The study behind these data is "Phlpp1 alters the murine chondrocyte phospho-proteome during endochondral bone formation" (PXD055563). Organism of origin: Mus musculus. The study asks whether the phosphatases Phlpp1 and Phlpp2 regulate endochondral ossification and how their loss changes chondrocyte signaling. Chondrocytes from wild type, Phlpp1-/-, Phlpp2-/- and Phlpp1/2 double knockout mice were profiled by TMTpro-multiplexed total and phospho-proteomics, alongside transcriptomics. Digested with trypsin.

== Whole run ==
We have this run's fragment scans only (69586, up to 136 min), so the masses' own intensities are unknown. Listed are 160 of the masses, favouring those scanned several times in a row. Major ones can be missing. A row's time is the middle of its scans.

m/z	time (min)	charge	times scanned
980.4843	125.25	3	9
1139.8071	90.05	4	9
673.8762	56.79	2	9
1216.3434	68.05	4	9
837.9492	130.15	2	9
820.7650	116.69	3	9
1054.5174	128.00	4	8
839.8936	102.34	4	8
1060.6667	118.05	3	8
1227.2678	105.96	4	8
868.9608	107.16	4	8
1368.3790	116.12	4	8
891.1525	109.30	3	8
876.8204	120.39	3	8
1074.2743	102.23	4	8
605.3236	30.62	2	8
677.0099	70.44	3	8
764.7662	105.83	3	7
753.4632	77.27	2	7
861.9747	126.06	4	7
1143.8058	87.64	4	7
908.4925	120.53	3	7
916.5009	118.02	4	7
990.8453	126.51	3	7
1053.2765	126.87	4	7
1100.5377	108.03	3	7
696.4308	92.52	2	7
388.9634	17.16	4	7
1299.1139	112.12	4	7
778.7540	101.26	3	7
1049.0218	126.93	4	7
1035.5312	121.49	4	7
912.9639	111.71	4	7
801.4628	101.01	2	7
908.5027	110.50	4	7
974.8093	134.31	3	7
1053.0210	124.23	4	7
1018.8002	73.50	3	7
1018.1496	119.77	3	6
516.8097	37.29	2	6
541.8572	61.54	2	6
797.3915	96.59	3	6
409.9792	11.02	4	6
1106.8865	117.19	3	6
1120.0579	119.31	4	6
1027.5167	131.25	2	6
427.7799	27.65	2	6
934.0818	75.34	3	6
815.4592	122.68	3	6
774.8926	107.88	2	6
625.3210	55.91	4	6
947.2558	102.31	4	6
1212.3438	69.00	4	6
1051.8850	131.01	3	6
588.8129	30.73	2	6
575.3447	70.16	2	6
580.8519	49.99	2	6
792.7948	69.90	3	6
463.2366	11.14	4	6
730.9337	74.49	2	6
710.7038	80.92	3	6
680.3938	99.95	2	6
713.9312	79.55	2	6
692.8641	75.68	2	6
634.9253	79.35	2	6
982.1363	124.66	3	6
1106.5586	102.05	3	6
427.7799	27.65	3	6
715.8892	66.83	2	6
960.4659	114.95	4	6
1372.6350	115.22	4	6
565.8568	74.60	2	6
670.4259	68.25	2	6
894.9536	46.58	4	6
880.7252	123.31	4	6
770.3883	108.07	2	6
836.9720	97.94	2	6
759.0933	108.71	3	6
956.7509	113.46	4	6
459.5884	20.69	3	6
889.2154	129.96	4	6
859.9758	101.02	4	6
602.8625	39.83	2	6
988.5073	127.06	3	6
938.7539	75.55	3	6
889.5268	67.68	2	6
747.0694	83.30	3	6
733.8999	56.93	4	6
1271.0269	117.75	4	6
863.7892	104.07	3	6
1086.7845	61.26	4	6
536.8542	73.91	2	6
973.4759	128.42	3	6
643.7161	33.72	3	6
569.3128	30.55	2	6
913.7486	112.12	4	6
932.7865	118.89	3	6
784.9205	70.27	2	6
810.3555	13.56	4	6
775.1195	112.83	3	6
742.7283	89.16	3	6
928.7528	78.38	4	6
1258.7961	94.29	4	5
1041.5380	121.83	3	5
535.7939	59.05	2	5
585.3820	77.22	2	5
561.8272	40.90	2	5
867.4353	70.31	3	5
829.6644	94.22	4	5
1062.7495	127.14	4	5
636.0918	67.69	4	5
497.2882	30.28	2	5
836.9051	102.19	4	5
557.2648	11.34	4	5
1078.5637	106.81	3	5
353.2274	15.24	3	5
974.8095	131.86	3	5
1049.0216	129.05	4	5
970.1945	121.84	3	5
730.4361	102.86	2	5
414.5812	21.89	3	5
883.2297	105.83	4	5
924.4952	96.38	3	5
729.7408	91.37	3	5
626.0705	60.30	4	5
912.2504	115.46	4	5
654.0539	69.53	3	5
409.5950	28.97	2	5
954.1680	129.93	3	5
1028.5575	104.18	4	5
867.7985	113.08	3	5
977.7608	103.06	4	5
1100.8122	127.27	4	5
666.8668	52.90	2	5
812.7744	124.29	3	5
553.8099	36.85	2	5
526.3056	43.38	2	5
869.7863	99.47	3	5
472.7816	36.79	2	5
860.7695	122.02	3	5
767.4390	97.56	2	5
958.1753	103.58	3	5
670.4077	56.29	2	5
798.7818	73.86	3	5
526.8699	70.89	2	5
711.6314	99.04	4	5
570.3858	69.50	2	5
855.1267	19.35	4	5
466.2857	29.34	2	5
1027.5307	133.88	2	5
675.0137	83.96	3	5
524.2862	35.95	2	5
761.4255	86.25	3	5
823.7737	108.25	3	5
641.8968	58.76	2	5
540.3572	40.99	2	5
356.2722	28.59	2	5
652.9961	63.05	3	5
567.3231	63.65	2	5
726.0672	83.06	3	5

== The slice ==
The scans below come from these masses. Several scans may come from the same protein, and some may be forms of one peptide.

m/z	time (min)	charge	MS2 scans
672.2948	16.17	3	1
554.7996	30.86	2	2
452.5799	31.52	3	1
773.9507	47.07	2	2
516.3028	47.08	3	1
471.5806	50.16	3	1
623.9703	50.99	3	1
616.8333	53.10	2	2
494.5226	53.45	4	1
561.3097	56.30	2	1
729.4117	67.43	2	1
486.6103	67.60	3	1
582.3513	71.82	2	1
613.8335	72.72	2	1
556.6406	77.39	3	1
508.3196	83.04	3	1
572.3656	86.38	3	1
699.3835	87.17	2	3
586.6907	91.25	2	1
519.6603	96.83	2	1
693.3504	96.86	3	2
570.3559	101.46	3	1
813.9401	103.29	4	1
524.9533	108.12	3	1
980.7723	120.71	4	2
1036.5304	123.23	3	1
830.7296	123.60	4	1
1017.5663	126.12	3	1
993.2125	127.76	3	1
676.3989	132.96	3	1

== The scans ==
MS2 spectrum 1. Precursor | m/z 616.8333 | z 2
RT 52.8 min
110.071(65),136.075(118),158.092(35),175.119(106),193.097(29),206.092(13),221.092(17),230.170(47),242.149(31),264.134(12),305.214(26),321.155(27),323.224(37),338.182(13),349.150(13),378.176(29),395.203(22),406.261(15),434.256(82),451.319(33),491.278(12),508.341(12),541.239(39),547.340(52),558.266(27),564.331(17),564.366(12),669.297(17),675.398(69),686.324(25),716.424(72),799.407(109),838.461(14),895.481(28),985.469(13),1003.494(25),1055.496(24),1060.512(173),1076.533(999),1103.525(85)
Peak identities:
* 175.119 = y1
* 338.182 = y2
* 395.203 = y3
* 558.266 = y4
* 686.324 = y5
* 799.407 = y6
* 434.256 = b1
* 547.340 = b2
* 675.398 = b3
* 838.461 = b4
* 895.481 = b5
* 158.092 = y1-NH3
* 321.155 = y2-NH3
* 378.176 = y3-NH3
* 541.239 = y4-NH3
* 669.297 = y5-NH3
* 406.261 = a1
* 349.150 = internal QYG
* 136.075 = imm Y
* 305.214 = tag ion
Interpretation: (tmtpro)-EIQYGYR (prob. 0.99)
From: Chondroitin sulfate synthase 1 (Chsy1, Q6ZQ11) (or a close relative)

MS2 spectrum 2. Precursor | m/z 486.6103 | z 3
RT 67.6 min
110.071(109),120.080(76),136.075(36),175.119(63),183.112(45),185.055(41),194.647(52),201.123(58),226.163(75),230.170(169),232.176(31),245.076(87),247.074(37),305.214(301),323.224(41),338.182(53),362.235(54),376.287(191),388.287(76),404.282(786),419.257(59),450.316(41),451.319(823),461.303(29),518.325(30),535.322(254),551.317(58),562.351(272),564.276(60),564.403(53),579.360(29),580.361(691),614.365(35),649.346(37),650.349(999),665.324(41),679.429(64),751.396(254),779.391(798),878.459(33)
Peak identities:
* 451.319 = y1
* 226.163 = y1++
* 580.361 = y2
* 679.429 = y3
* 404.282 = b1
* 535.322 = b2
* 650.349 = b3
* 779.391 = b4
* 878.459 = b5
* 562.351 = y2-H2O
* 376.287 = a1
* 751.396 = a4
* 245.076 = internal DE
* 247.074 = internal MD
* 305.214 = tag ion
Interpretation: (tmtpro)-VMDEVEK(tmtpro) (prob. 0.99)
From: Putative RNA-binding protein Luc7-like 2 (Luc7l2, Q7TNC4)

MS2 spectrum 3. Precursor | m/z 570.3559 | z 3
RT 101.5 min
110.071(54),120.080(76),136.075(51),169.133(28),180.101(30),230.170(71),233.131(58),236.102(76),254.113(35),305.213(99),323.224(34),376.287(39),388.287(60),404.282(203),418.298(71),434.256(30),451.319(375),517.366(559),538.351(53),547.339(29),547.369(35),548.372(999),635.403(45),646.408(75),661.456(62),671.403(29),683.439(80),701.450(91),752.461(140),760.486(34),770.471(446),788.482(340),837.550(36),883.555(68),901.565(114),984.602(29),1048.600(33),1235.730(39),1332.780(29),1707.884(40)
Peak identities:
* 451.319 = y1
* 548.372 = y2
* 661.456 = y3
* 404.282 = b1
* 517.366 = b2
* 701.450 = b4
* 788.482 = b5
* 901.565 = b6
* 1048.600 = b7
* 683.439 = b4-H2O
* 770.471 = b5-H2O
* 883.555 = b6-H2O
* 984.602 = b7-CH4SO
* 376.287 = a1
* 760.486 = a5
* 305.213 = tag ion
Interpretation: (tmtpro)-VLPSSLM(ox)LPK(tmtpro) (prob. 0.99)
From: Citramalyl-CoA lyase, mitochondrial (Clybl, Q8R4N0)

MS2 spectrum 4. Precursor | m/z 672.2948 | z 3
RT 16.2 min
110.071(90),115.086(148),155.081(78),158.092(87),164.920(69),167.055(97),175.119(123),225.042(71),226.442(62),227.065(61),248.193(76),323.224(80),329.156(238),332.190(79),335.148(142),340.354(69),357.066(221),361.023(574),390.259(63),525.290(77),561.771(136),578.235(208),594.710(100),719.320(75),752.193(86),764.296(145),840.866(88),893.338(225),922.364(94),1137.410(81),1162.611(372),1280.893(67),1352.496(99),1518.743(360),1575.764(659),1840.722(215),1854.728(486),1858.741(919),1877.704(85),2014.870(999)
Peak identities:
* 175.119 = y1
* 335.148 = y2
* 578.235 = y5
* 764.296 = y7
* 893.338 = y8
* 1137.410 = y10
* 1352.496 = y12
* 332.190 = b3++
* 561.771 = b7++
* 719.320 = b10++
* 840.866 = b13++
* 158.092 = y1-NH3
* 2014.870 = p
Interpretation: (tmtpro)-SRDQSEDEGEGGEC(cam)R (prob. 0.99)
From: DENN domain-containing protein 2C (Dennd2c, Q6P9P8)

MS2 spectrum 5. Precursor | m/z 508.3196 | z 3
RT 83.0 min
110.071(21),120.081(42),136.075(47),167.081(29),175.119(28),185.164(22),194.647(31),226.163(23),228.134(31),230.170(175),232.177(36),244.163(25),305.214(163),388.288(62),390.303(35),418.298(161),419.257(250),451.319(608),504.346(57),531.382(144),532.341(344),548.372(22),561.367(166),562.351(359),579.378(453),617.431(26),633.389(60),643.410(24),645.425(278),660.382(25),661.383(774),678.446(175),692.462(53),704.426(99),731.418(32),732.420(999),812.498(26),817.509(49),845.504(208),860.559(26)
Peak identities:
* 451.319 = y1
* 226.163 = y1++
* 579.378 = y2
* 678.446 = y3
* 419.257 = b1
* 532.341 = b2
* 661.383 = b3
* 732.420 = b4
* 845.504 = b5
* 561.367 = y2-H2O
* 562.351 = y2-NH3
* 504.346 = a2
* 633.389 = a3
* 704.426 = a4
* 817.509 = a5
* 228.134 = internal VQ
* 305.214 = tag ion
Interpretation: (tmtpro)-NLEAIVQK(tmtpro) (prob. 0.99)
From: NADP-dependent malic enzyme (Me1, P06801)

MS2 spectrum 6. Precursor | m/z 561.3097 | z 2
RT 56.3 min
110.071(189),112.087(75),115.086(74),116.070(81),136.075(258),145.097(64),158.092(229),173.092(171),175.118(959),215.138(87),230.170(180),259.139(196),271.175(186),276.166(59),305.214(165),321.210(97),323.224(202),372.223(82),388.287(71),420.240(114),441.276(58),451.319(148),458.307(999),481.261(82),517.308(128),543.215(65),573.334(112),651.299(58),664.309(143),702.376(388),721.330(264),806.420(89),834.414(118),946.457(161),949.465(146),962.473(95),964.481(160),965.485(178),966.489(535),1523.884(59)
Peak identities:
* 175.118 = y1
* 458.307 = y4
* 573.334 = y5
* 702.376 = y6
* 420.240 = b1
* 664.309 = b3
* 721.330 = b4
* 834.414 = b5
* 158.092 = y1-NH3
* 271.175 = y2-NH3
* 806.420 = a5
* 112.087 = imm R-NH3
* 305.214 = tag ion
Interpretation: (tmtpro)-DEDGLLR (prob. 0.99)
From: Citramalyl-CoA lyase, mitochondrial (Clybl, Q8R4N0)

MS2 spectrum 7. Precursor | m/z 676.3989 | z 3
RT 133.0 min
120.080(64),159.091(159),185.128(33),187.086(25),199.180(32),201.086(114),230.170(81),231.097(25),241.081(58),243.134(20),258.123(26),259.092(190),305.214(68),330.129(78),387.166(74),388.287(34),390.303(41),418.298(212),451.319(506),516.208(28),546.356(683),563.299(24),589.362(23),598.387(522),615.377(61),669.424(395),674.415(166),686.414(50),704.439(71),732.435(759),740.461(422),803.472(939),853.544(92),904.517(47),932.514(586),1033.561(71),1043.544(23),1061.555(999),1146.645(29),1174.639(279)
Peak identities:
* 451.319 = y1
* 598.387 = y2
* 669.424 = y3
* 740.461 = y4
* 853.544 = y5
* 418.298 = b1
* 546.356 = b2
* 732.435 = b3
* 803.472 = b4
* 932.514 = b5
* 1061.555 = b6
* 1174.639 = b7
* 1043.544 = b6-H2O
* 390.303 = a1
* 704.439 = a3
* 904.517 = a5
* 1033.561 = a6
* 1146.645 = a7
* 185.128 = internal IA
* 201.086 = internal AE
* 231.097 = internal EE-CO
* 241.081 = internal EE-H2O
* 243.134 = internal EL
* 258.123 = internal WA
* 259.092 = internal EE
* 330.129 = internal AEE
* 387.166 = internal WAE
* 516.208 = internal WAEE
* 120.080 = imm F
* 159.091 = imm W
* 305.214 = tag ion
Interpretation: (tmtpro)-IQWAEELIAAFK(tmtpro) (prob. 0.99)
From: Citramalyl-CoA lyase, mitochondrial (Clybl, Q8R4N0)

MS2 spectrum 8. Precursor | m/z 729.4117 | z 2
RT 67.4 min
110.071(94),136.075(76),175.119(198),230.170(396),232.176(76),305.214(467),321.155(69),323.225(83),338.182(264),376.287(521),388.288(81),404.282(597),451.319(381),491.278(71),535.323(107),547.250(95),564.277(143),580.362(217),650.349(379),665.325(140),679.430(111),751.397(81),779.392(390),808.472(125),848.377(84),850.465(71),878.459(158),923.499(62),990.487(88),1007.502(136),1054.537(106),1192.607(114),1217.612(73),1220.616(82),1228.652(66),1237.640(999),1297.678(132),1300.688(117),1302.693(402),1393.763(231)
Same neutral mass as scan 2, at another charge and at about the same time. Recurring here: scan 2's b1, b2, b3, b4, b5, y1, y2 and y3.
Peak identities:
* 451.319 = y1
* 580.362 = y2
* 679.430 = y3
* 808.472 = y4
* 923.499 = y5
* 1054.537 = y6
* 404.282 = b1
* 535.323 = b2
* 650.349 = b3
* 779.392 = b4
* 878.459 = b5
* 1007.502 = b6
* 376.287 = a1
* 751.397 = a4
* 850.465 = a5
* 305.214 = tag ion
Interpretation: (tmtpro)-VMDEVEK(tmtpro) (prob. 0.99)
From: Putative RNA-binding protein Luc7-like 2 (Luc7l2, Q7TNC4)

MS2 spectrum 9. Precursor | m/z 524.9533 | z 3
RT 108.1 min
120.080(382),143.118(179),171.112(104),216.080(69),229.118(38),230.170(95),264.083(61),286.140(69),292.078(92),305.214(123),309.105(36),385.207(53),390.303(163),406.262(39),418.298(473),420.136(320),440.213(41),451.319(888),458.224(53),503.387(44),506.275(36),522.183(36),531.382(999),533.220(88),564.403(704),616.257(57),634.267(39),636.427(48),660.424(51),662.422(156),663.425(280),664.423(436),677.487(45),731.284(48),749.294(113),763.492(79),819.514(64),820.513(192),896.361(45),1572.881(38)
Peak identities:
* 451.319 = y1
* 564.403 = y2
* 677.487 = y3
* 292.078 = b2
* 420.136 = b3
* 533.220 = b4
* 634.267 = b5
* 749.294 = b6
* 896.361 = b7
* 616.257 = b5-H2O
* 731.284 = b6-H2O
* 264.083 = a2
* 458.224 = internal QLTD
* 120.080 = imm F
* 305.214 = tag ion
Interpretation: C(cam)MQLTDFILK(tmtpro) (prob. 0.99)
From: Large ribosomal subunit protein eL14 (Rpl14, Q9CR57)

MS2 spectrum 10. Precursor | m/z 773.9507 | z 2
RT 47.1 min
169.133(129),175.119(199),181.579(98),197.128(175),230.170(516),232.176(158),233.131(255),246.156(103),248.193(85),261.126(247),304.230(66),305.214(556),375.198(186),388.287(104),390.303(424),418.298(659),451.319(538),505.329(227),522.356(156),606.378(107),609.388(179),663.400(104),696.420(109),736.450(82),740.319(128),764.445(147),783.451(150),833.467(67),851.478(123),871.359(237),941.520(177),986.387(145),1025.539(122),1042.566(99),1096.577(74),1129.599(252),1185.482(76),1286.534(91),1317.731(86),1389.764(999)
Peak identities:
* 451.319 = y1
* 522.356 = y2
* 609.388 = y3
* 696.420 = y4
* 783.451 = y5
* 941.520 = y7
* 1042.566 = y8
* 1129.599 = y9
* 418.298 = b1
* 505.329 = b2
* 606.378 = b3
* 663.400 = b4
* 764.445 = b5
* 851.478 = b6
* 1025.539 = b8
* 1096.577 = b9
* 833.467 = b6-H2O
* 390.303 = a1
* 736.450 = a5
* 305.214 = tag ion
Interpretation: (tmtpro)-ISTGTSSSAK(tmtpro) (prob. 0.99)
From: Cytospin-A (Specc1l, Q2KN98)

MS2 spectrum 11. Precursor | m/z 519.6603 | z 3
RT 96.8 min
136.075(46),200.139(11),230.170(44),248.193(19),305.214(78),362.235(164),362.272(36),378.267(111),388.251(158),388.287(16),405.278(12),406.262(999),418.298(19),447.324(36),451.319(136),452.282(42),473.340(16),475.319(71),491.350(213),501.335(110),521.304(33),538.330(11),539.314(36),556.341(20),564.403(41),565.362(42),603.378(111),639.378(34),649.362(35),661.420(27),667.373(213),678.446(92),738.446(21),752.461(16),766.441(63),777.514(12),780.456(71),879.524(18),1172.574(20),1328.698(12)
Peak identities:
* 451.319 = y1
* 564.403 = y2
* 678.446 = y3
* 777.514 = y4
* 452.282 = b1
* 539.314 = b2
* 667.373 = b3
* 780.456 = b4
* 879.524 = b5
* 661.420 = y3-NH3
* 521.304 = b2-H2O
* 649.362 = b3-H2O
* 639.378 = a3
* 752.461 = a4
* 305.214 = tag ion
Interpretation: (tmtpro)-FSQIVNLK(tmtpro) (prob. 0.99)
From: Cleavage and polyadenylation specificity factor subunit 2 (Cpsf2, O35218)

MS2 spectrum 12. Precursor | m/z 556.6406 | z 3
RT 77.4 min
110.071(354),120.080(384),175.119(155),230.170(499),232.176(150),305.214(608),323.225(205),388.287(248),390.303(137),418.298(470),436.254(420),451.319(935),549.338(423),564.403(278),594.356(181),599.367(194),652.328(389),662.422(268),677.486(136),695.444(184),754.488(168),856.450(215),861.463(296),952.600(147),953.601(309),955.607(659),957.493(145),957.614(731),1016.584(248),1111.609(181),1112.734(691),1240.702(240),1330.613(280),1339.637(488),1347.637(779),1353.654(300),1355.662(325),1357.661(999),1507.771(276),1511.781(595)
Peak identities:
* 451.319 = y1
* 754.488 = y3
* 1016.584 = y5
* 436.254 = b1
* 652.328 = b3
* 120.080 = imm F
* 305.214 = tag ion
Interpretation: (tmtpro)-MTDFDRFK(tmtpro) (prob. 0.99)
From: Large ribosomal subunit protein eL14 (Rpl14, Q9CR57)

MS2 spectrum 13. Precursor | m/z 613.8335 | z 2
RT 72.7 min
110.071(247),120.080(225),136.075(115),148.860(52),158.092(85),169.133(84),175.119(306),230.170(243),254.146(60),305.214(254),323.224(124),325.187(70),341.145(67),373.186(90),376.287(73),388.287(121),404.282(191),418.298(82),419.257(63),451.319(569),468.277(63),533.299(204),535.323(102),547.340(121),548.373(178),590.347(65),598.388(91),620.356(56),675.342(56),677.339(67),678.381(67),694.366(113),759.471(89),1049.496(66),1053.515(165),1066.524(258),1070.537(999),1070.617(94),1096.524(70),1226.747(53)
Peak identities:
* 175.119 = y1
* 694.366 = y5
* 419.257 = b1
* 533.299 = b2
* 158.092 = y1-NH3
* 677.339 = y5-NH3
* 120.080 = imm F
* 305.214 = tag ion
Interpretation: (tmtpro)-NNPFQFR (prob. 0.85)
From: Cleavage and polyadenylation specificity factor subunit 2 (Cpsf2, O35218)

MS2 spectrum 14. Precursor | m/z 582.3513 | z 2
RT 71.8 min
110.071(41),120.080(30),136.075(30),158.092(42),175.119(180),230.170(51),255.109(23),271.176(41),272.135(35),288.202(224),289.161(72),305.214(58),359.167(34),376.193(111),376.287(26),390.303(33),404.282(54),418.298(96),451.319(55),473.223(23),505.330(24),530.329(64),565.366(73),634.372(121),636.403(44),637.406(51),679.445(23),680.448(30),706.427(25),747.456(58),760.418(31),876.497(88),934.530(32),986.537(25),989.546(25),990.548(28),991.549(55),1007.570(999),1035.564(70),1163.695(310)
Peak identities:
* 175.119 = y1
* 288.202 = y2
* 530.329 = y4
* 760.418 = y6
* 404.282 = b1
* 505.330 = b2
* 634.372 = b3
* 747.456 = b4
* 876.497 = b5
* 158.092 = y1-NH3
* 271.176 = y2-NH3
* 376.287 = a1
* 1163.695 = p
* 473.223 = internal TEIE
* 305.214 = tag ion
Interpretation: (tmtpro)-VTEIELR (prob. 0.99)
From: Cleavage and polyadenylation specificity factor subunit 2 (Cpsf2, O35218)

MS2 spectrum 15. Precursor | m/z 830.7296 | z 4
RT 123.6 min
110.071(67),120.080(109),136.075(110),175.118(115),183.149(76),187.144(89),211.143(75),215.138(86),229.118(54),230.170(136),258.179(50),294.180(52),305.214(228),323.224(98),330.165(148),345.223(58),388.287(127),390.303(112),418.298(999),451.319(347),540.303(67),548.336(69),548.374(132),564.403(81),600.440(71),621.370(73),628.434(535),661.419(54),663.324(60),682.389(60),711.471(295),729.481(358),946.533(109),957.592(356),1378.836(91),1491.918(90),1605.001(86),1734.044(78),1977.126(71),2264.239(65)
Peak identities:
* 175.118 = y1
* 345.223 = y3
* 621.370 = y5
* 946.533 = y8
* 1378.836 = y9
* 1491.918 = y10
* 1605.001 = y11
* 1734.044 = y12
* 1977.126 = y14
* 2264.239 = y17
* 418.298 = b1
* 628.434 = b3
* 729.481 = b4
* 957.592 = b6
* 711.471 = b4-H2O
* 390.303 = a1
* 600.440 = a3
* 183.149 = internal PI-CO
* 187.144 = internal IT-CO
* 211.143 = internal PI
* 215.138 = internal IT
* 229.118 = internal LD
* 330.165 = internal TLD
* 540.303 = internal PITLD
* 548.336 = internal K(tmtpro)D
* 661.419 = internal LK(tmtpro)D
* 136.075 = imm Y
* 305.214 = tag ion
Interpretation: (tmtpro)-LPITLDVGTENEELLK(tmtpro)DPLYIGLR (prob. 0.99)
From: NADP-dependent malic enzyme (Me1, P06801)

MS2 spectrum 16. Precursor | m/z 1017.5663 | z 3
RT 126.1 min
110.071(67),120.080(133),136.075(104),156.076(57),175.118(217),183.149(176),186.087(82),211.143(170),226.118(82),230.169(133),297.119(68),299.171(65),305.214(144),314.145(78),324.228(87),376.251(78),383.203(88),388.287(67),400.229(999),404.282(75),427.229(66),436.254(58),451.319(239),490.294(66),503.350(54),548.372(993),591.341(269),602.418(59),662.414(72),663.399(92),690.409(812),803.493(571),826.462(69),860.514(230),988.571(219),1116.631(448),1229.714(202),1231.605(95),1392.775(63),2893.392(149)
Peak identities:
* 451.319 = y1
* 548.372 = y2
* 663.399 = y3
* 826.462 = y4
* 376.251 = b1
* 490.294 = b2
* 591.341 = b3
* 690.409 = b4
* 803.493 = b5
* 860.514 = b6
* 988.571 = b7
* 1116.631 = b8
* 1229.714 = b9
* 1392.775 = b10
* 662.414 = a4
* 183.149 = internal PI-CO
* 186.087 = internal GQ
* 211.143 = internal PI
* 299.171 = internal LGQ
* 314.145 = internal GQQ
* 324.228 = internal PII
* 427.229 = internal LGQQ
* 120.080 = imm F
* 136.075 = imm Y
* 305.214 = tag ion
Interpretation: (tmtpro)-ANTVLGQQIYFPIIFSQYDPK(tmtpro) (prob. 0.99)
From: Chondroitin sulfate synthase 1 (Chsy1, Q6ZQ11)

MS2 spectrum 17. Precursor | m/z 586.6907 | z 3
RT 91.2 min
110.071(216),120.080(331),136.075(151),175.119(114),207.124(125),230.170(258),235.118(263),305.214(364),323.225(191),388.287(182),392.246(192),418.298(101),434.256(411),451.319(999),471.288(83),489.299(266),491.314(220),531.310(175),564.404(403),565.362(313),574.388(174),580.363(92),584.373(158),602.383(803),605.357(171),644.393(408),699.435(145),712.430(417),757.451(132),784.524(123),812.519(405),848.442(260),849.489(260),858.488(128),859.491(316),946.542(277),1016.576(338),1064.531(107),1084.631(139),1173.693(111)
Peak identities:
* 451.319 = y1
* 565.362 = y2
* 712.430 = y3
* 849.489 = y4
* 946.542 = y5
* 489.299 = b2
* 602.383 = b3
* 699.435 = b4
* 812.519 = b5
* 471.288 = b2-H2O
* 584.373 = b3-H2O
* 574.388 = a3
* 784.524 = a5
* 207.124 = internal PH-CO
* 235.118 = internal PH
* 110.071 = imm H
* 120.080 = imm F
* 305.214 = tag ion
Interpretation: (tmtpro)-PSLPLPHFNK(tmtpro) (prob. 0.99)
From: WD repeat-containing protein 18 (Wdr18, Q4VBE8)

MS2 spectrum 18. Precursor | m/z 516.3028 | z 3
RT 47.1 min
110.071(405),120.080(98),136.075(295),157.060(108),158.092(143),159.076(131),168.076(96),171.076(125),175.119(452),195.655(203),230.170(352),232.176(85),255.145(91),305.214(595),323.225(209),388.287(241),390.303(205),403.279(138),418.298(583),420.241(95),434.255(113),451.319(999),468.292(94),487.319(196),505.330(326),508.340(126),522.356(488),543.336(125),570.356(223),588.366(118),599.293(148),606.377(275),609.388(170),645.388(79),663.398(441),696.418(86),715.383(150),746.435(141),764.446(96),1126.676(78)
The same neutral mass as scan 10, in a different charge state and at about the same time. Shared peaks include scan 10's b2, b3, b4, b5, y1, y2, y3 and y4.
Peak identities:
* 451.319 = y1
* 522.356 = y2
* 609.388 = y3
* 696.418 = y4
* 418.298 = b1
* 505.330 = b2
* 606.377 = b3
* 663.398 = b4
* 764.446 = b5
* 487.319 = b2-H2O
* 588.366 = b3-H2O
* 645.388 = b4-H2O
* 746.435 = b5-H2O
* 390.303 = a1
* 159.076 = internal TG
* 305.214 = tag ion
Interpretation: (tmtpro)-ISTGTSSSAK(tmtpro) (prob. 0.99)
From: Cytospin-A (Specc1l, Q2KN98)

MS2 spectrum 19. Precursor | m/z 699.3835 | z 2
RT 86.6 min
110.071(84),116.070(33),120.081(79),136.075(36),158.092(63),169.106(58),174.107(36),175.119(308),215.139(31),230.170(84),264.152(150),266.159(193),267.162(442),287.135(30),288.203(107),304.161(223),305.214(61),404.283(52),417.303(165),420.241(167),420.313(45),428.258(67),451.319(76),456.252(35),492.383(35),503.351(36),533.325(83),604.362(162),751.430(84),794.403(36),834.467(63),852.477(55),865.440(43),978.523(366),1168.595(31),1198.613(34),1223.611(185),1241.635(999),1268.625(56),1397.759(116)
Peak identities:
* 175.119 = y1
* 304.161 = y2
* 794.403 = y6
* 865.440 = y7
* 978.523 = y8
* 420.241 = b1
* 533.325 = b2
* 604.362 = b3
* 751.430 = b4
* 852.477 = b5
* 158.092 = y1-NH3
* 287.135 = y2-NH3
* 834.467 = b5-H2O
* 1397.759 = p
* 120.081 = imm F
* 305.214 = tag ion
Interpretation: (tmtpro)-DLAFTLEER (prob. 0.99)
From: NADP-dependent malic enzyme (Me1, P06801)

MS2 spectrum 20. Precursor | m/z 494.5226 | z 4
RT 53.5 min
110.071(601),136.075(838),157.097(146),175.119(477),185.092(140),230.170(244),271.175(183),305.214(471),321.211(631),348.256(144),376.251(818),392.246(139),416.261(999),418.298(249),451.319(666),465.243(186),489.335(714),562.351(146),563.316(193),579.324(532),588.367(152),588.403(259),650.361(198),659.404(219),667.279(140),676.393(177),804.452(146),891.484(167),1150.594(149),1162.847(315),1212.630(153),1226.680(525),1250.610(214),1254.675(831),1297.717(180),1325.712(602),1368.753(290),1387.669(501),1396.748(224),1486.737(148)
Peak identities:
* 175.119 = y1
* 416.261 = y4
* 579.324 = y5
* 650.361 = y6
* 1250.610 = y11
* 1387.669 = y12
* 1486.737 = y13
* 376.251 = b1
* 489.335 = b2
* 588.403 = b3
* 563.316 = b7++
* 1254.675 = b8
* 1325.712 = b9
* 1396.748 = b10
* 271.175 = y2-NH3
* 348.256 = a1
* 1226.680 = a8
* 1297.717 = a9
* 1368.753 = a10
* 110.071 = imm H
* 136.075 = imm Y
* 305.214 = tag ion
Interpretation: (tmtpro)-ALVHERDEAAYGALR (prob. 0.99)
From: Proteasome activator complex subunit 2 (Psme2, P97372)

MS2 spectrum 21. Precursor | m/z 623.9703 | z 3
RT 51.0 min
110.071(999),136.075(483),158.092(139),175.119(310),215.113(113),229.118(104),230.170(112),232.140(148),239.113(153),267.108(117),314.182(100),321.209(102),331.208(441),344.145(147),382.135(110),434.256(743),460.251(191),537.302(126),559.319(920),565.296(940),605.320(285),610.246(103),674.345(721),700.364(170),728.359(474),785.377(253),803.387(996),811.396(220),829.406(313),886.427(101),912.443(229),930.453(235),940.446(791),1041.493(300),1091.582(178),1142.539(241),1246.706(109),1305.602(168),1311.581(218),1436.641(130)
Peak identities:
* 175.119 = y1
* 232.140 = y2
* 331.208 = y3
* 460.251 = y4
* 559.319 = y5
* 674.345 = y6
* 803.387 = y7
* 940.446 = y8
* 1041.493 = y9
* 1142.539 = y10
* 1305.602 = y11
* 1436.641 = y12
* 434.256 = b1
* 565.296 = b2
* 728.359 = b3
* 829.406 = b4
* 930.453 = b5
* 1311.581 = b8
* 158.092 = y1-NH3
* 215.113 = y2-NH3
* 314.182 = y3-NH3
* 785.377 = y7-H2O
* 811.396 = b4-H2O
* 912.443 = b5-H2O
* 537.302 = a2
* 700.364 = a3
* 229.118 = internal VE
* 239.113 = internal TH
* 267.108 = internal HE
* 344.145 = internal EDV
* 382.135 = internal HED
* 110.071 = imm H
* 136.075 = imm Y
Interpretation: (tmtpro)-EMYTTHEDVEVGR (prob. 0.99)
From: Chondroitin sulfate synthase 1 (Chsy1, Q6ZQ11) (or a close relative)

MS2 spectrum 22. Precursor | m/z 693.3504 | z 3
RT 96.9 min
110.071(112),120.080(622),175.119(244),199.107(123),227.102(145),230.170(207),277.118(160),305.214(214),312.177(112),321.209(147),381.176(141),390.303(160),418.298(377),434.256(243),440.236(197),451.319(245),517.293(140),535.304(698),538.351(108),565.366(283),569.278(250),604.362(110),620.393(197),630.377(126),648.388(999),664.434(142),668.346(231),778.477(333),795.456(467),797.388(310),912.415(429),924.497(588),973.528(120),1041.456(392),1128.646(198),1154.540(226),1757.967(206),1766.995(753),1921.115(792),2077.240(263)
Peak identities:
* 175.119 = y1
* 312.177 = y2
* 440.236 = y3
* 569.278 = y4
* 668.346 = y5
* 797.388 = y6
* 912.415 = y7
* 1041.456 = y8
* 1154.540 = y9
* 434.256 = b1
* 535.304 = b2
* 648.388 = b3
* 795.456 = b4
* 924.497 = b5
* 517.293 = b2-H2O
* 630.377 = b3-H2O
* 620.393 = a3
* 277.118 = internal FE
* 110.071 = imm H
* 120.080 = imm F
* 305.214 = tag ion
Interpretation: (tmtpro)-ETIFELEDEVEQHR (prob. 0.99)
From: Cytospin-A (Specc1l, Q2KN98)

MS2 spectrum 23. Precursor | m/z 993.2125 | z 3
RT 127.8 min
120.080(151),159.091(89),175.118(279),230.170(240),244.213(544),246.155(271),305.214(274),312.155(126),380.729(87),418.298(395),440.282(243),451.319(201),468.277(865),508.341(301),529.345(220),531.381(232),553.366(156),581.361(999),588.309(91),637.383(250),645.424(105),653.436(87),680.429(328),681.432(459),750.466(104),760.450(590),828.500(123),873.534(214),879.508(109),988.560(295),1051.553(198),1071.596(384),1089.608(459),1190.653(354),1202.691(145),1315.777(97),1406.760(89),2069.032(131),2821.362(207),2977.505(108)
Peak identities:
* 451.319 = y1
* 508.341 = y2
* 637.383 = y3
* 750.466 = y4
* 879.508 = y5
* 1190.653 = y8
* 418.298 = b1
* 531.381 = b2
* 645.424 = b3
* 760.450 = b4
* 873.534 = b5
* 988.560 = b6
* 1089.608 = b7
* 1202.691 = b8
* 1315.777 = b9
* 1071.596 = b7-H2O
* 312.155 = internal PVD
* 305.214 = tag ion
Interpretation: (tmtpro)-LINDLDTIIENTQPVDELEGK(tmtpro) (prob. 0.99)
From: Serine protease FAM111A (Fam111a, Q9D2L9)

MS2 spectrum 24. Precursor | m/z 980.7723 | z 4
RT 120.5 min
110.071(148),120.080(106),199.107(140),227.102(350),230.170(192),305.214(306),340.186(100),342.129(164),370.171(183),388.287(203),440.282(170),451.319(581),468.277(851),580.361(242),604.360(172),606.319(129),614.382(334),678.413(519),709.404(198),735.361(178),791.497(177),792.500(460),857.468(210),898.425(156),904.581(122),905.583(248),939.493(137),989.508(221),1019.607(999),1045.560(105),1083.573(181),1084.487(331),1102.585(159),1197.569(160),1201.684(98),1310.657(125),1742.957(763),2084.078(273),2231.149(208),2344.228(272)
Peak identities:
* 451.319 = y1
* 580.361 = y2
* 709.404 = y3
* 939.493 = y5
* 606.319 = b2
* 735.361 = b3
* 898.425 = b4
* 1084.487 = b6
* 1197.569 = b7
* 1310.657 = b8
* 1742.957 = b9
* 2084.078 = b12
* 2231.149 = b13
* 2344.228 = b14
* 340.186 = internal PEL
* 342.129 = internal PED
* 120.080 = imm F
* 305.214 = tag ion
Interpretation: (tmtpro)-WDEYGEIIK(tmtpro)PEDFLVPELQATEEEK(tmtpro) (prob. 0.99)
From: Cleavage and polyadenylation specificity factor subunit 2 (Cpsf2, O35218)

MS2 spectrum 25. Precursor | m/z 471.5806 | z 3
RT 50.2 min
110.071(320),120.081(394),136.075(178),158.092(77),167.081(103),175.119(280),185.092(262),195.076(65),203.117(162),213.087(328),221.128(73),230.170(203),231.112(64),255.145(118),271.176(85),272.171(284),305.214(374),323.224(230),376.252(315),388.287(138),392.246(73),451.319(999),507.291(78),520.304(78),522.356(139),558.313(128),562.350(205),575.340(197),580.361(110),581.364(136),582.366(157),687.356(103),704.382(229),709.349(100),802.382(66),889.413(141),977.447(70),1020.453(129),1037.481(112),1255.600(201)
Peak identities:
* 175.119 = y1
* 272.171 = y2
* 575.340 = y4
* 704.382 = y5
* 1037.481 = y8
* 376.252 = b1
* 507.291 = b2
* 709.349 = b4
* 158.092 = y1-NH3
* 255.145 = y2-NH3
* 558.313 = y4-NH3
* 687.356 = y5-NH3
* 802.382 = y6-NH3
* 889.413 = y7-NH3
* 1020.453 = y8-NH3
* 120.081 = imm F
* 305.214 = tag ion
Interpretation: (tmtpro)-AMSDEFRPR (prob. 0.99)
From: Insulin receptor substrate 1 (Irs1, P35569)

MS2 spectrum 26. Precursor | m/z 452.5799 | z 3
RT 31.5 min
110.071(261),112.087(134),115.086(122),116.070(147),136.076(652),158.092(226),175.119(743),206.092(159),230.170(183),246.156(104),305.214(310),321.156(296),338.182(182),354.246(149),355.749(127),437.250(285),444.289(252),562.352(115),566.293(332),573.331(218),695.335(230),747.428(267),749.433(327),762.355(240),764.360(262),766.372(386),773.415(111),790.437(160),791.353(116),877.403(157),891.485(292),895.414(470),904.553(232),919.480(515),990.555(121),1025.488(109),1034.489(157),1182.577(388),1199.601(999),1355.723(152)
Peak identities:
* 175.119 = y1
* 338.182 = y2
* 437.250 = y3
* 566.293 = y4
* 695.335 = y5
* 766.372 = y6
* 895.414 = y7
* 790.437 = b4
* 919.480 = b5
* 158.092 = y1-NH3
* 321.156 = y2-NH3
* 877.403 = y7-H2O
* 573.331 = b2-NH3
* 773.415 = b4-NH3
* 891.485 = a5
* 1355.723 = p
* 112.087 = imm R-NH3
* 136.076 = imm Y
* 305.214 = tag ion
Interpretation: (tmtpro)-REAEEVYR (prob. 0.99)
From: Putative RNA-binding protein Luc7-like 2 (Luc7l2, Q7TNC4)

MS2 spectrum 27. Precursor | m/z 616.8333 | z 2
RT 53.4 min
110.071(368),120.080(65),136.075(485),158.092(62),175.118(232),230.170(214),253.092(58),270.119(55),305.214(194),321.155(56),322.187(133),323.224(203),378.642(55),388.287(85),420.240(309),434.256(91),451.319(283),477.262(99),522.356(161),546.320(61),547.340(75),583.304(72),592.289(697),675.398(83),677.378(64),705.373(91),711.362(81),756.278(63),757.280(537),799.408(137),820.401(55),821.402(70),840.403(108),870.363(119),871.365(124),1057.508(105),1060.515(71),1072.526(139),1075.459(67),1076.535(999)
The same precursor as scan 1. Shared peaks include scan 1's b1, b2, b3, y1 and y6.
Peak identities:
* 175.118 = y1
* 799.408 = y6
* 434.256 = b1
* 547.340 = b2
* 675.398 = b3
* 158.092 = y1-NH3
* 321.155 = y2-NH3
* 136.075 = imm Y
* 305.214 = tag ion
Interpretation: (tmtpro)-EIQYGYR (prob. 0.95)
From: Chondroitin sulfate synthase 1 (Chsy1, Q6ZQ11) (or a close relative)

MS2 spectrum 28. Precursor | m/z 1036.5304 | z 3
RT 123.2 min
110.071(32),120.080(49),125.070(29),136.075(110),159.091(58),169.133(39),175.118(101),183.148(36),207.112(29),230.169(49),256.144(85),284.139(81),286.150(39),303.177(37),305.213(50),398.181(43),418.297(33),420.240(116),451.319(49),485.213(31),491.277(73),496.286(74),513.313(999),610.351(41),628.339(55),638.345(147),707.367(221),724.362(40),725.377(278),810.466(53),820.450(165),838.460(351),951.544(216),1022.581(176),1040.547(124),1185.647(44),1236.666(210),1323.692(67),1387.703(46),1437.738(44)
Peak identities:
* 175.118 = y1
* 303.177 = y2
* 513.313 = y4
* 628.339 = y5
* 1040.547 = y9
* 1236.666 = y11
* 1323.692 = y12
* 1437.738 = y13
* 420.240 = b1
* 491.277 = b2
* 638.345 = b3
* 725.377 = b4
* 838.460 = b5
* 951.544 = b6
* 1022.581 = b7
* 1185.647 = b8
* 1387.703 = b10
* 286.150 = y2-NH3
* 496.286 = y4-NH3
* 707.367 = b4-H2O
* 820.450 = b5-H2O
* 610.351 = a3
* 810.466 = a5
* 256.144 = internal PW-CO
* 284.139 = internal PW
* 398.181 = internal PWN
* 485.213 = internal PWNS
* 120.080 = imm F
* 136.075 = imm Y
* 159.091 = imm W
* 305.213 = tag ion
Interpretation: (tmtpro)-DAFSLLAYSDPWNSPVGNQLDPIQR (prob. 0.99)
From: Ran-binding protein 9 (Ranbp9, P69566)

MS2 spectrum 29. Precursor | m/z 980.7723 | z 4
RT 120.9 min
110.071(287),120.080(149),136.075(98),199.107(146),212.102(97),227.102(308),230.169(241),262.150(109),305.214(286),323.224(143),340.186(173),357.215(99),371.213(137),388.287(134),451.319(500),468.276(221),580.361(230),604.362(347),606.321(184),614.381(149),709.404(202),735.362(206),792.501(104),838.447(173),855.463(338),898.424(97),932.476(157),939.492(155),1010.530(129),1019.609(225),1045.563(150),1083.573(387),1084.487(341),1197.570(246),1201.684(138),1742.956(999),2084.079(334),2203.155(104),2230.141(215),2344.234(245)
Same precursor as scan 24 and at about the same time. Shared peaks include scan 24's b7, b9, b12, b14, y1, y2, y3 and y5.
Peak identities:
* 451.319 = y1
* 580.361 = y2
* 709.404 = y3
* 838.447 = y4
* 939.492 = y5
* 1010.530 = y6
* 606.321 = b2
* 735.362 = b3
* 898.424 = b4
* 1084.487 = b6
* 1197.570 = b7
* 1742.956 = b9
* 2084.079 = b12
* 2344.234 = b14
* 199.107 = internal PE-CO
* 227.102 = internal PE
* 340.186 = internal PEL
* 120.080 = imm F
* 136.075 = imm Y
* 305.214 = tag ion
Interpretation: (tmtpro)-WDEYGEIIK(tmtpro)PEDFLVPELQATEEEK(tmtpro) (prob. 0.99)
From: Cleavage and polyadenylation specificity factor subunit 2 (Cpsf2, O35218)

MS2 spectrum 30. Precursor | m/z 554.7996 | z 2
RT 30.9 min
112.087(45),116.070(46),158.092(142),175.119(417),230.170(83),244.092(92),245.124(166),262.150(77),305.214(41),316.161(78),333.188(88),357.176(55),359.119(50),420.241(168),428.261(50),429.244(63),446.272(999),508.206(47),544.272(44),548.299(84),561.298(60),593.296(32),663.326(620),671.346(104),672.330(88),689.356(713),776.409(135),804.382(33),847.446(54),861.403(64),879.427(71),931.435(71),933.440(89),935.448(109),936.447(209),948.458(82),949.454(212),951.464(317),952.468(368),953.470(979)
Peak identities:
* 175.119 = y1
* 262.150 = y2
* 333.188 = y3
* 446.272 = y4
* 561.298 = y5
* 689.356 = y6
* 420.241 = b1
* 548.299 = b2
* 663.326 = b3
* 776.409 = b4
* 847.446 = b5
* 158.092 = y1-NH3
* 245.124 = y2-NH3
* 316.161 = y3-NH3
* 428.261 = y4-H2O
* 429.244 = y4-NH3
* 544.272 = y5-NH3
* 671.346 = y6-H2O
* 672.330 = y6-NH3
* 244.092 = internal QD
* 357.176 = internal QDL
* 112.087 = imm R-NH3
* 305.214 = tag ion
Interpretation: (tmtpro)-DQDLASR (prob. 0.99)
From: Putative RNA-binding protein Luc7-like 2 (Luc7l2, Q7TNC4)

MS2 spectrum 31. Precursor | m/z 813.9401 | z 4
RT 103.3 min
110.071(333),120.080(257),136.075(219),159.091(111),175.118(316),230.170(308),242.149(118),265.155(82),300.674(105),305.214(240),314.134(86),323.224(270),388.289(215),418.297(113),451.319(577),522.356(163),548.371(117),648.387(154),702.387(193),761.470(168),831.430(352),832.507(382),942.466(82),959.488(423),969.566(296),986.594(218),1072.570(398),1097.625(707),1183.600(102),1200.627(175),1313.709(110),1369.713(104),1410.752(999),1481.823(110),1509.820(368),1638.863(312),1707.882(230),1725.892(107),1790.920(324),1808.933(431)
Peak identities:
* 175.118 = y1
* 702.387 = y6
* 831.430 = y7
* 959.488 = y8
* 1072.570 = y9
* 1200.627 = y10
* 1313.709 = y11
* 648.387 = b3
* 761.470 = b4
* 832.507 = b5
* 969.566 = b6
* 1097.625 = b7
* 1410.752 = b10
* 1509.820 = b11
* 1638.863 = b12
* 1725.892 = b13
* 942.466 = y8-NH3
* 1183.600 = y10-NH3
* 1707.882 = b13-H2O
* 1808.933 = b14-H2O
* 1481.823 = a11
* 242.149 = internal LQ
* 314.134 = internal PTD
* 110.071 = imm H
* 305.214 = tag ion
Interpretation: (tmtpro)-ETIIAHQPTDVESTLLQLQEQNTAIR (prob. 0.99)
From: Cytospin-A (Specc1l, Q2KN98)

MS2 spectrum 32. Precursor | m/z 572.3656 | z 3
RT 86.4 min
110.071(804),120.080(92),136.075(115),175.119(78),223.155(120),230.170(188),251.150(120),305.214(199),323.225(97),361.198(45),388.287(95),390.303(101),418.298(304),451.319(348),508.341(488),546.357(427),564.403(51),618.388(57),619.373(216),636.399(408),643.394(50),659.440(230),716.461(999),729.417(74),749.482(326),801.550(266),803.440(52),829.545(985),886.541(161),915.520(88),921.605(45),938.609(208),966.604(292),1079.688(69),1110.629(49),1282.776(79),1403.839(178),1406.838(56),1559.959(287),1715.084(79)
Peak identities:
* 451.319 = y1
* 508.341 = y2
* 636.399 = y3
* 749.482 = y4
* 886.541 = y5
* 418.298 = b1
* 546.357 = b2
* 659.440 = b3
* 716.461 = b4
* 829.545 = b5
* 966.604 = b6
* 1079.688 = b7
* 618.388 = y3-H2O
* 619.373 = y3-NH3
* 390.303 = a1
* 801.550 = a5
* 938.609 = a6
* 1715.084 = p
* 223.155 = internal LH-CO
* 251.150 = internal LH
* 110.071 = imm H
* 305.214 = tag ion
Interpretation: (tmtpro)-LQLGLHLQGK(tmtpro) (prob. 0.99)
From: WD repeat-containing protein 18 (Wdr18, Q4VBE8)

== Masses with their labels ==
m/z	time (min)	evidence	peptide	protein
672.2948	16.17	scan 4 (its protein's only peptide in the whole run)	(tmtpro)-SRDQSEDEGEGGEC(cam)R	Dennd2c (rests on one peptide)
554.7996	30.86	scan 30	(tmtpro)-DQDLASR	Luc7l2
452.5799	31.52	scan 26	(tmtpro)-REAEEVYR	Luc7l2
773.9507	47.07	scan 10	(tmtpro)-ISTGTSSSAK(tmtpro)	Specc1l
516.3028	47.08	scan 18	(tmtpro)-ISTGTSSSAK(tmtpro)	Specc1l
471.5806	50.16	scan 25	(tmtpro)-AMSDEFRPR	Irs1
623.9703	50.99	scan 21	(tmtpro)-EMYTTHEDVEVGR	Chsy1 (or a close relative)
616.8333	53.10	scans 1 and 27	(tmtpro)-EIQYGYR	Chsy1 (or a close relative)
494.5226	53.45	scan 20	(tmtpro)-ALVHERDEAAYGALR	Psme2
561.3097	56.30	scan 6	(tmtpro)-DEDGLLR	Clybl
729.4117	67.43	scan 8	(tmtpro)-VMDEVEK(tmtpro)	Luc7l2
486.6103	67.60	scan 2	(tmtpro)-VMDEVEK(tmtpro)	Luc7l2
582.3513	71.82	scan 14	(tmtpro)-VTEIELR	Cpsf2
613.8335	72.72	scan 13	(tmtpro)-NNPFQFR	Cpsf2
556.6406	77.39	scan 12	(tmtpro)-MTDFDRFK(tmtpro)	Rpl14
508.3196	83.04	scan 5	(tmtpro)-NLEAIVQK(tmtpro)	Me1
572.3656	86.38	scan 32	(tmtpro)-LQLGLHLQGK(tmtpro)	Wdr18
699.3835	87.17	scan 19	(tmtpro)-DLAFTLEER	Me1
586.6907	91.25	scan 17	(tmtpro)-PSLPLPHFNK(tmtpro)	Wdr18
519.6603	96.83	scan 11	(tmtpro)-FSQIVNLK(tmtpro)	Cpsf2
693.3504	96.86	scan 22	(tmtpro)-ETIFELEDEVEQHR	Specc1l
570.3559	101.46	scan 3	(tmtpro)-VLPSSLM(ox)LPK(tmtpro)	Clybl
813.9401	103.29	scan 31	(tmtpro)-ETIIAHQPTDVESTLLQLQEQNTAIR	Specc1l
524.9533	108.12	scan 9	C(cam)MQLTDFILK(tmtpro)	Rpl14
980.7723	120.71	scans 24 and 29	(tmtpro)-WDEYGEIIK(tmtpro)PEDFLVPELQATEEEK(tmtpro)	Cpsf2
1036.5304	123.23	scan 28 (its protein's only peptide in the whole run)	(tmtpro)-DAFSLLAYSDPWNSPVGNQLDPIQR	Ranbp9 (rests on one peptide)
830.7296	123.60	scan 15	(tmtpro)-LPITLDVGTENEELLK(tmtpro)DPLYIGLR	Me1
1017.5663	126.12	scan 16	(tmtpro)-ANTVLGQQIYFPIIFSQYDPK(tmtpro)	Chsy1
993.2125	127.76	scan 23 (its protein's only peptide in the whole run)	(tmtpro)-LINDLDTIIENTQPVDELEGK(tmtpro)	Fam111a (rests on one peptide)
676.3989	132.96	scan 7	(tmtpro)-IQWAEELIAAFK(tmtpro)	Clybl

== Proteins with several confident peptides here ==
- Scans 1, 16, 21 and 27: 3 peptides of Chondroitin sulfate synthase 1 (Chsy1, Q6ZQ11). These scans cover residues 244-256, 430-436 and 645-665 of its 800 residues. 2 of the peptides could also come from a close relative.
- Scans 2, 8, 26 and 30: 3 peptides of Putative RNA-binding protein Luc7-like 2 (Luc7l2, Q7TNC4). These scans cover residues 155-161, 167-174 and 342-348 of its 392 residues.
- Scans 3, 6 and 7: 3 peptides of Citramalyl-CoA lyase, mitochondrial (Clybl, Q8R4N0). These scans cover residues 126-135, 248-254 and 289-300 of its 338 residues.
- Scans 5, 15 and 19: 3 peptides of NADP-dependent malic enzyme (Me1, P06801). These scans cover residues 27-35, 189-212 and 363-370 of its 572 residues.
- Scans 9 and 12: 2 peptides of Large ribosomal subunit protein eL14 (Rpl14, Q9CR57). These scans cover residues 54-63 and 104-111 of its 217 residues.
- Scans 10, 18, 22 and 31: 3 peptides of Cytospin-A (Specc1l, Q2KN98). These scans cover residues 100-109, 230-255 and 689-702 of its 1118 residues.
- Scans 11, 13, 14, 24 and 29: 4 peptides of Cleavage and polyadenylation specificity factor subunit 2 (Cpsf2, O35218). These scans cover residues 131-138, 300-306, 376-382 and 473-497 of its 782 residues.
- Scans 17 and 32: 2 peptides of WD repeat-containing protein 18 (Wdr18, Q4VBE8). These scans cover residues 332-341 and 359-368 of its 431 residues.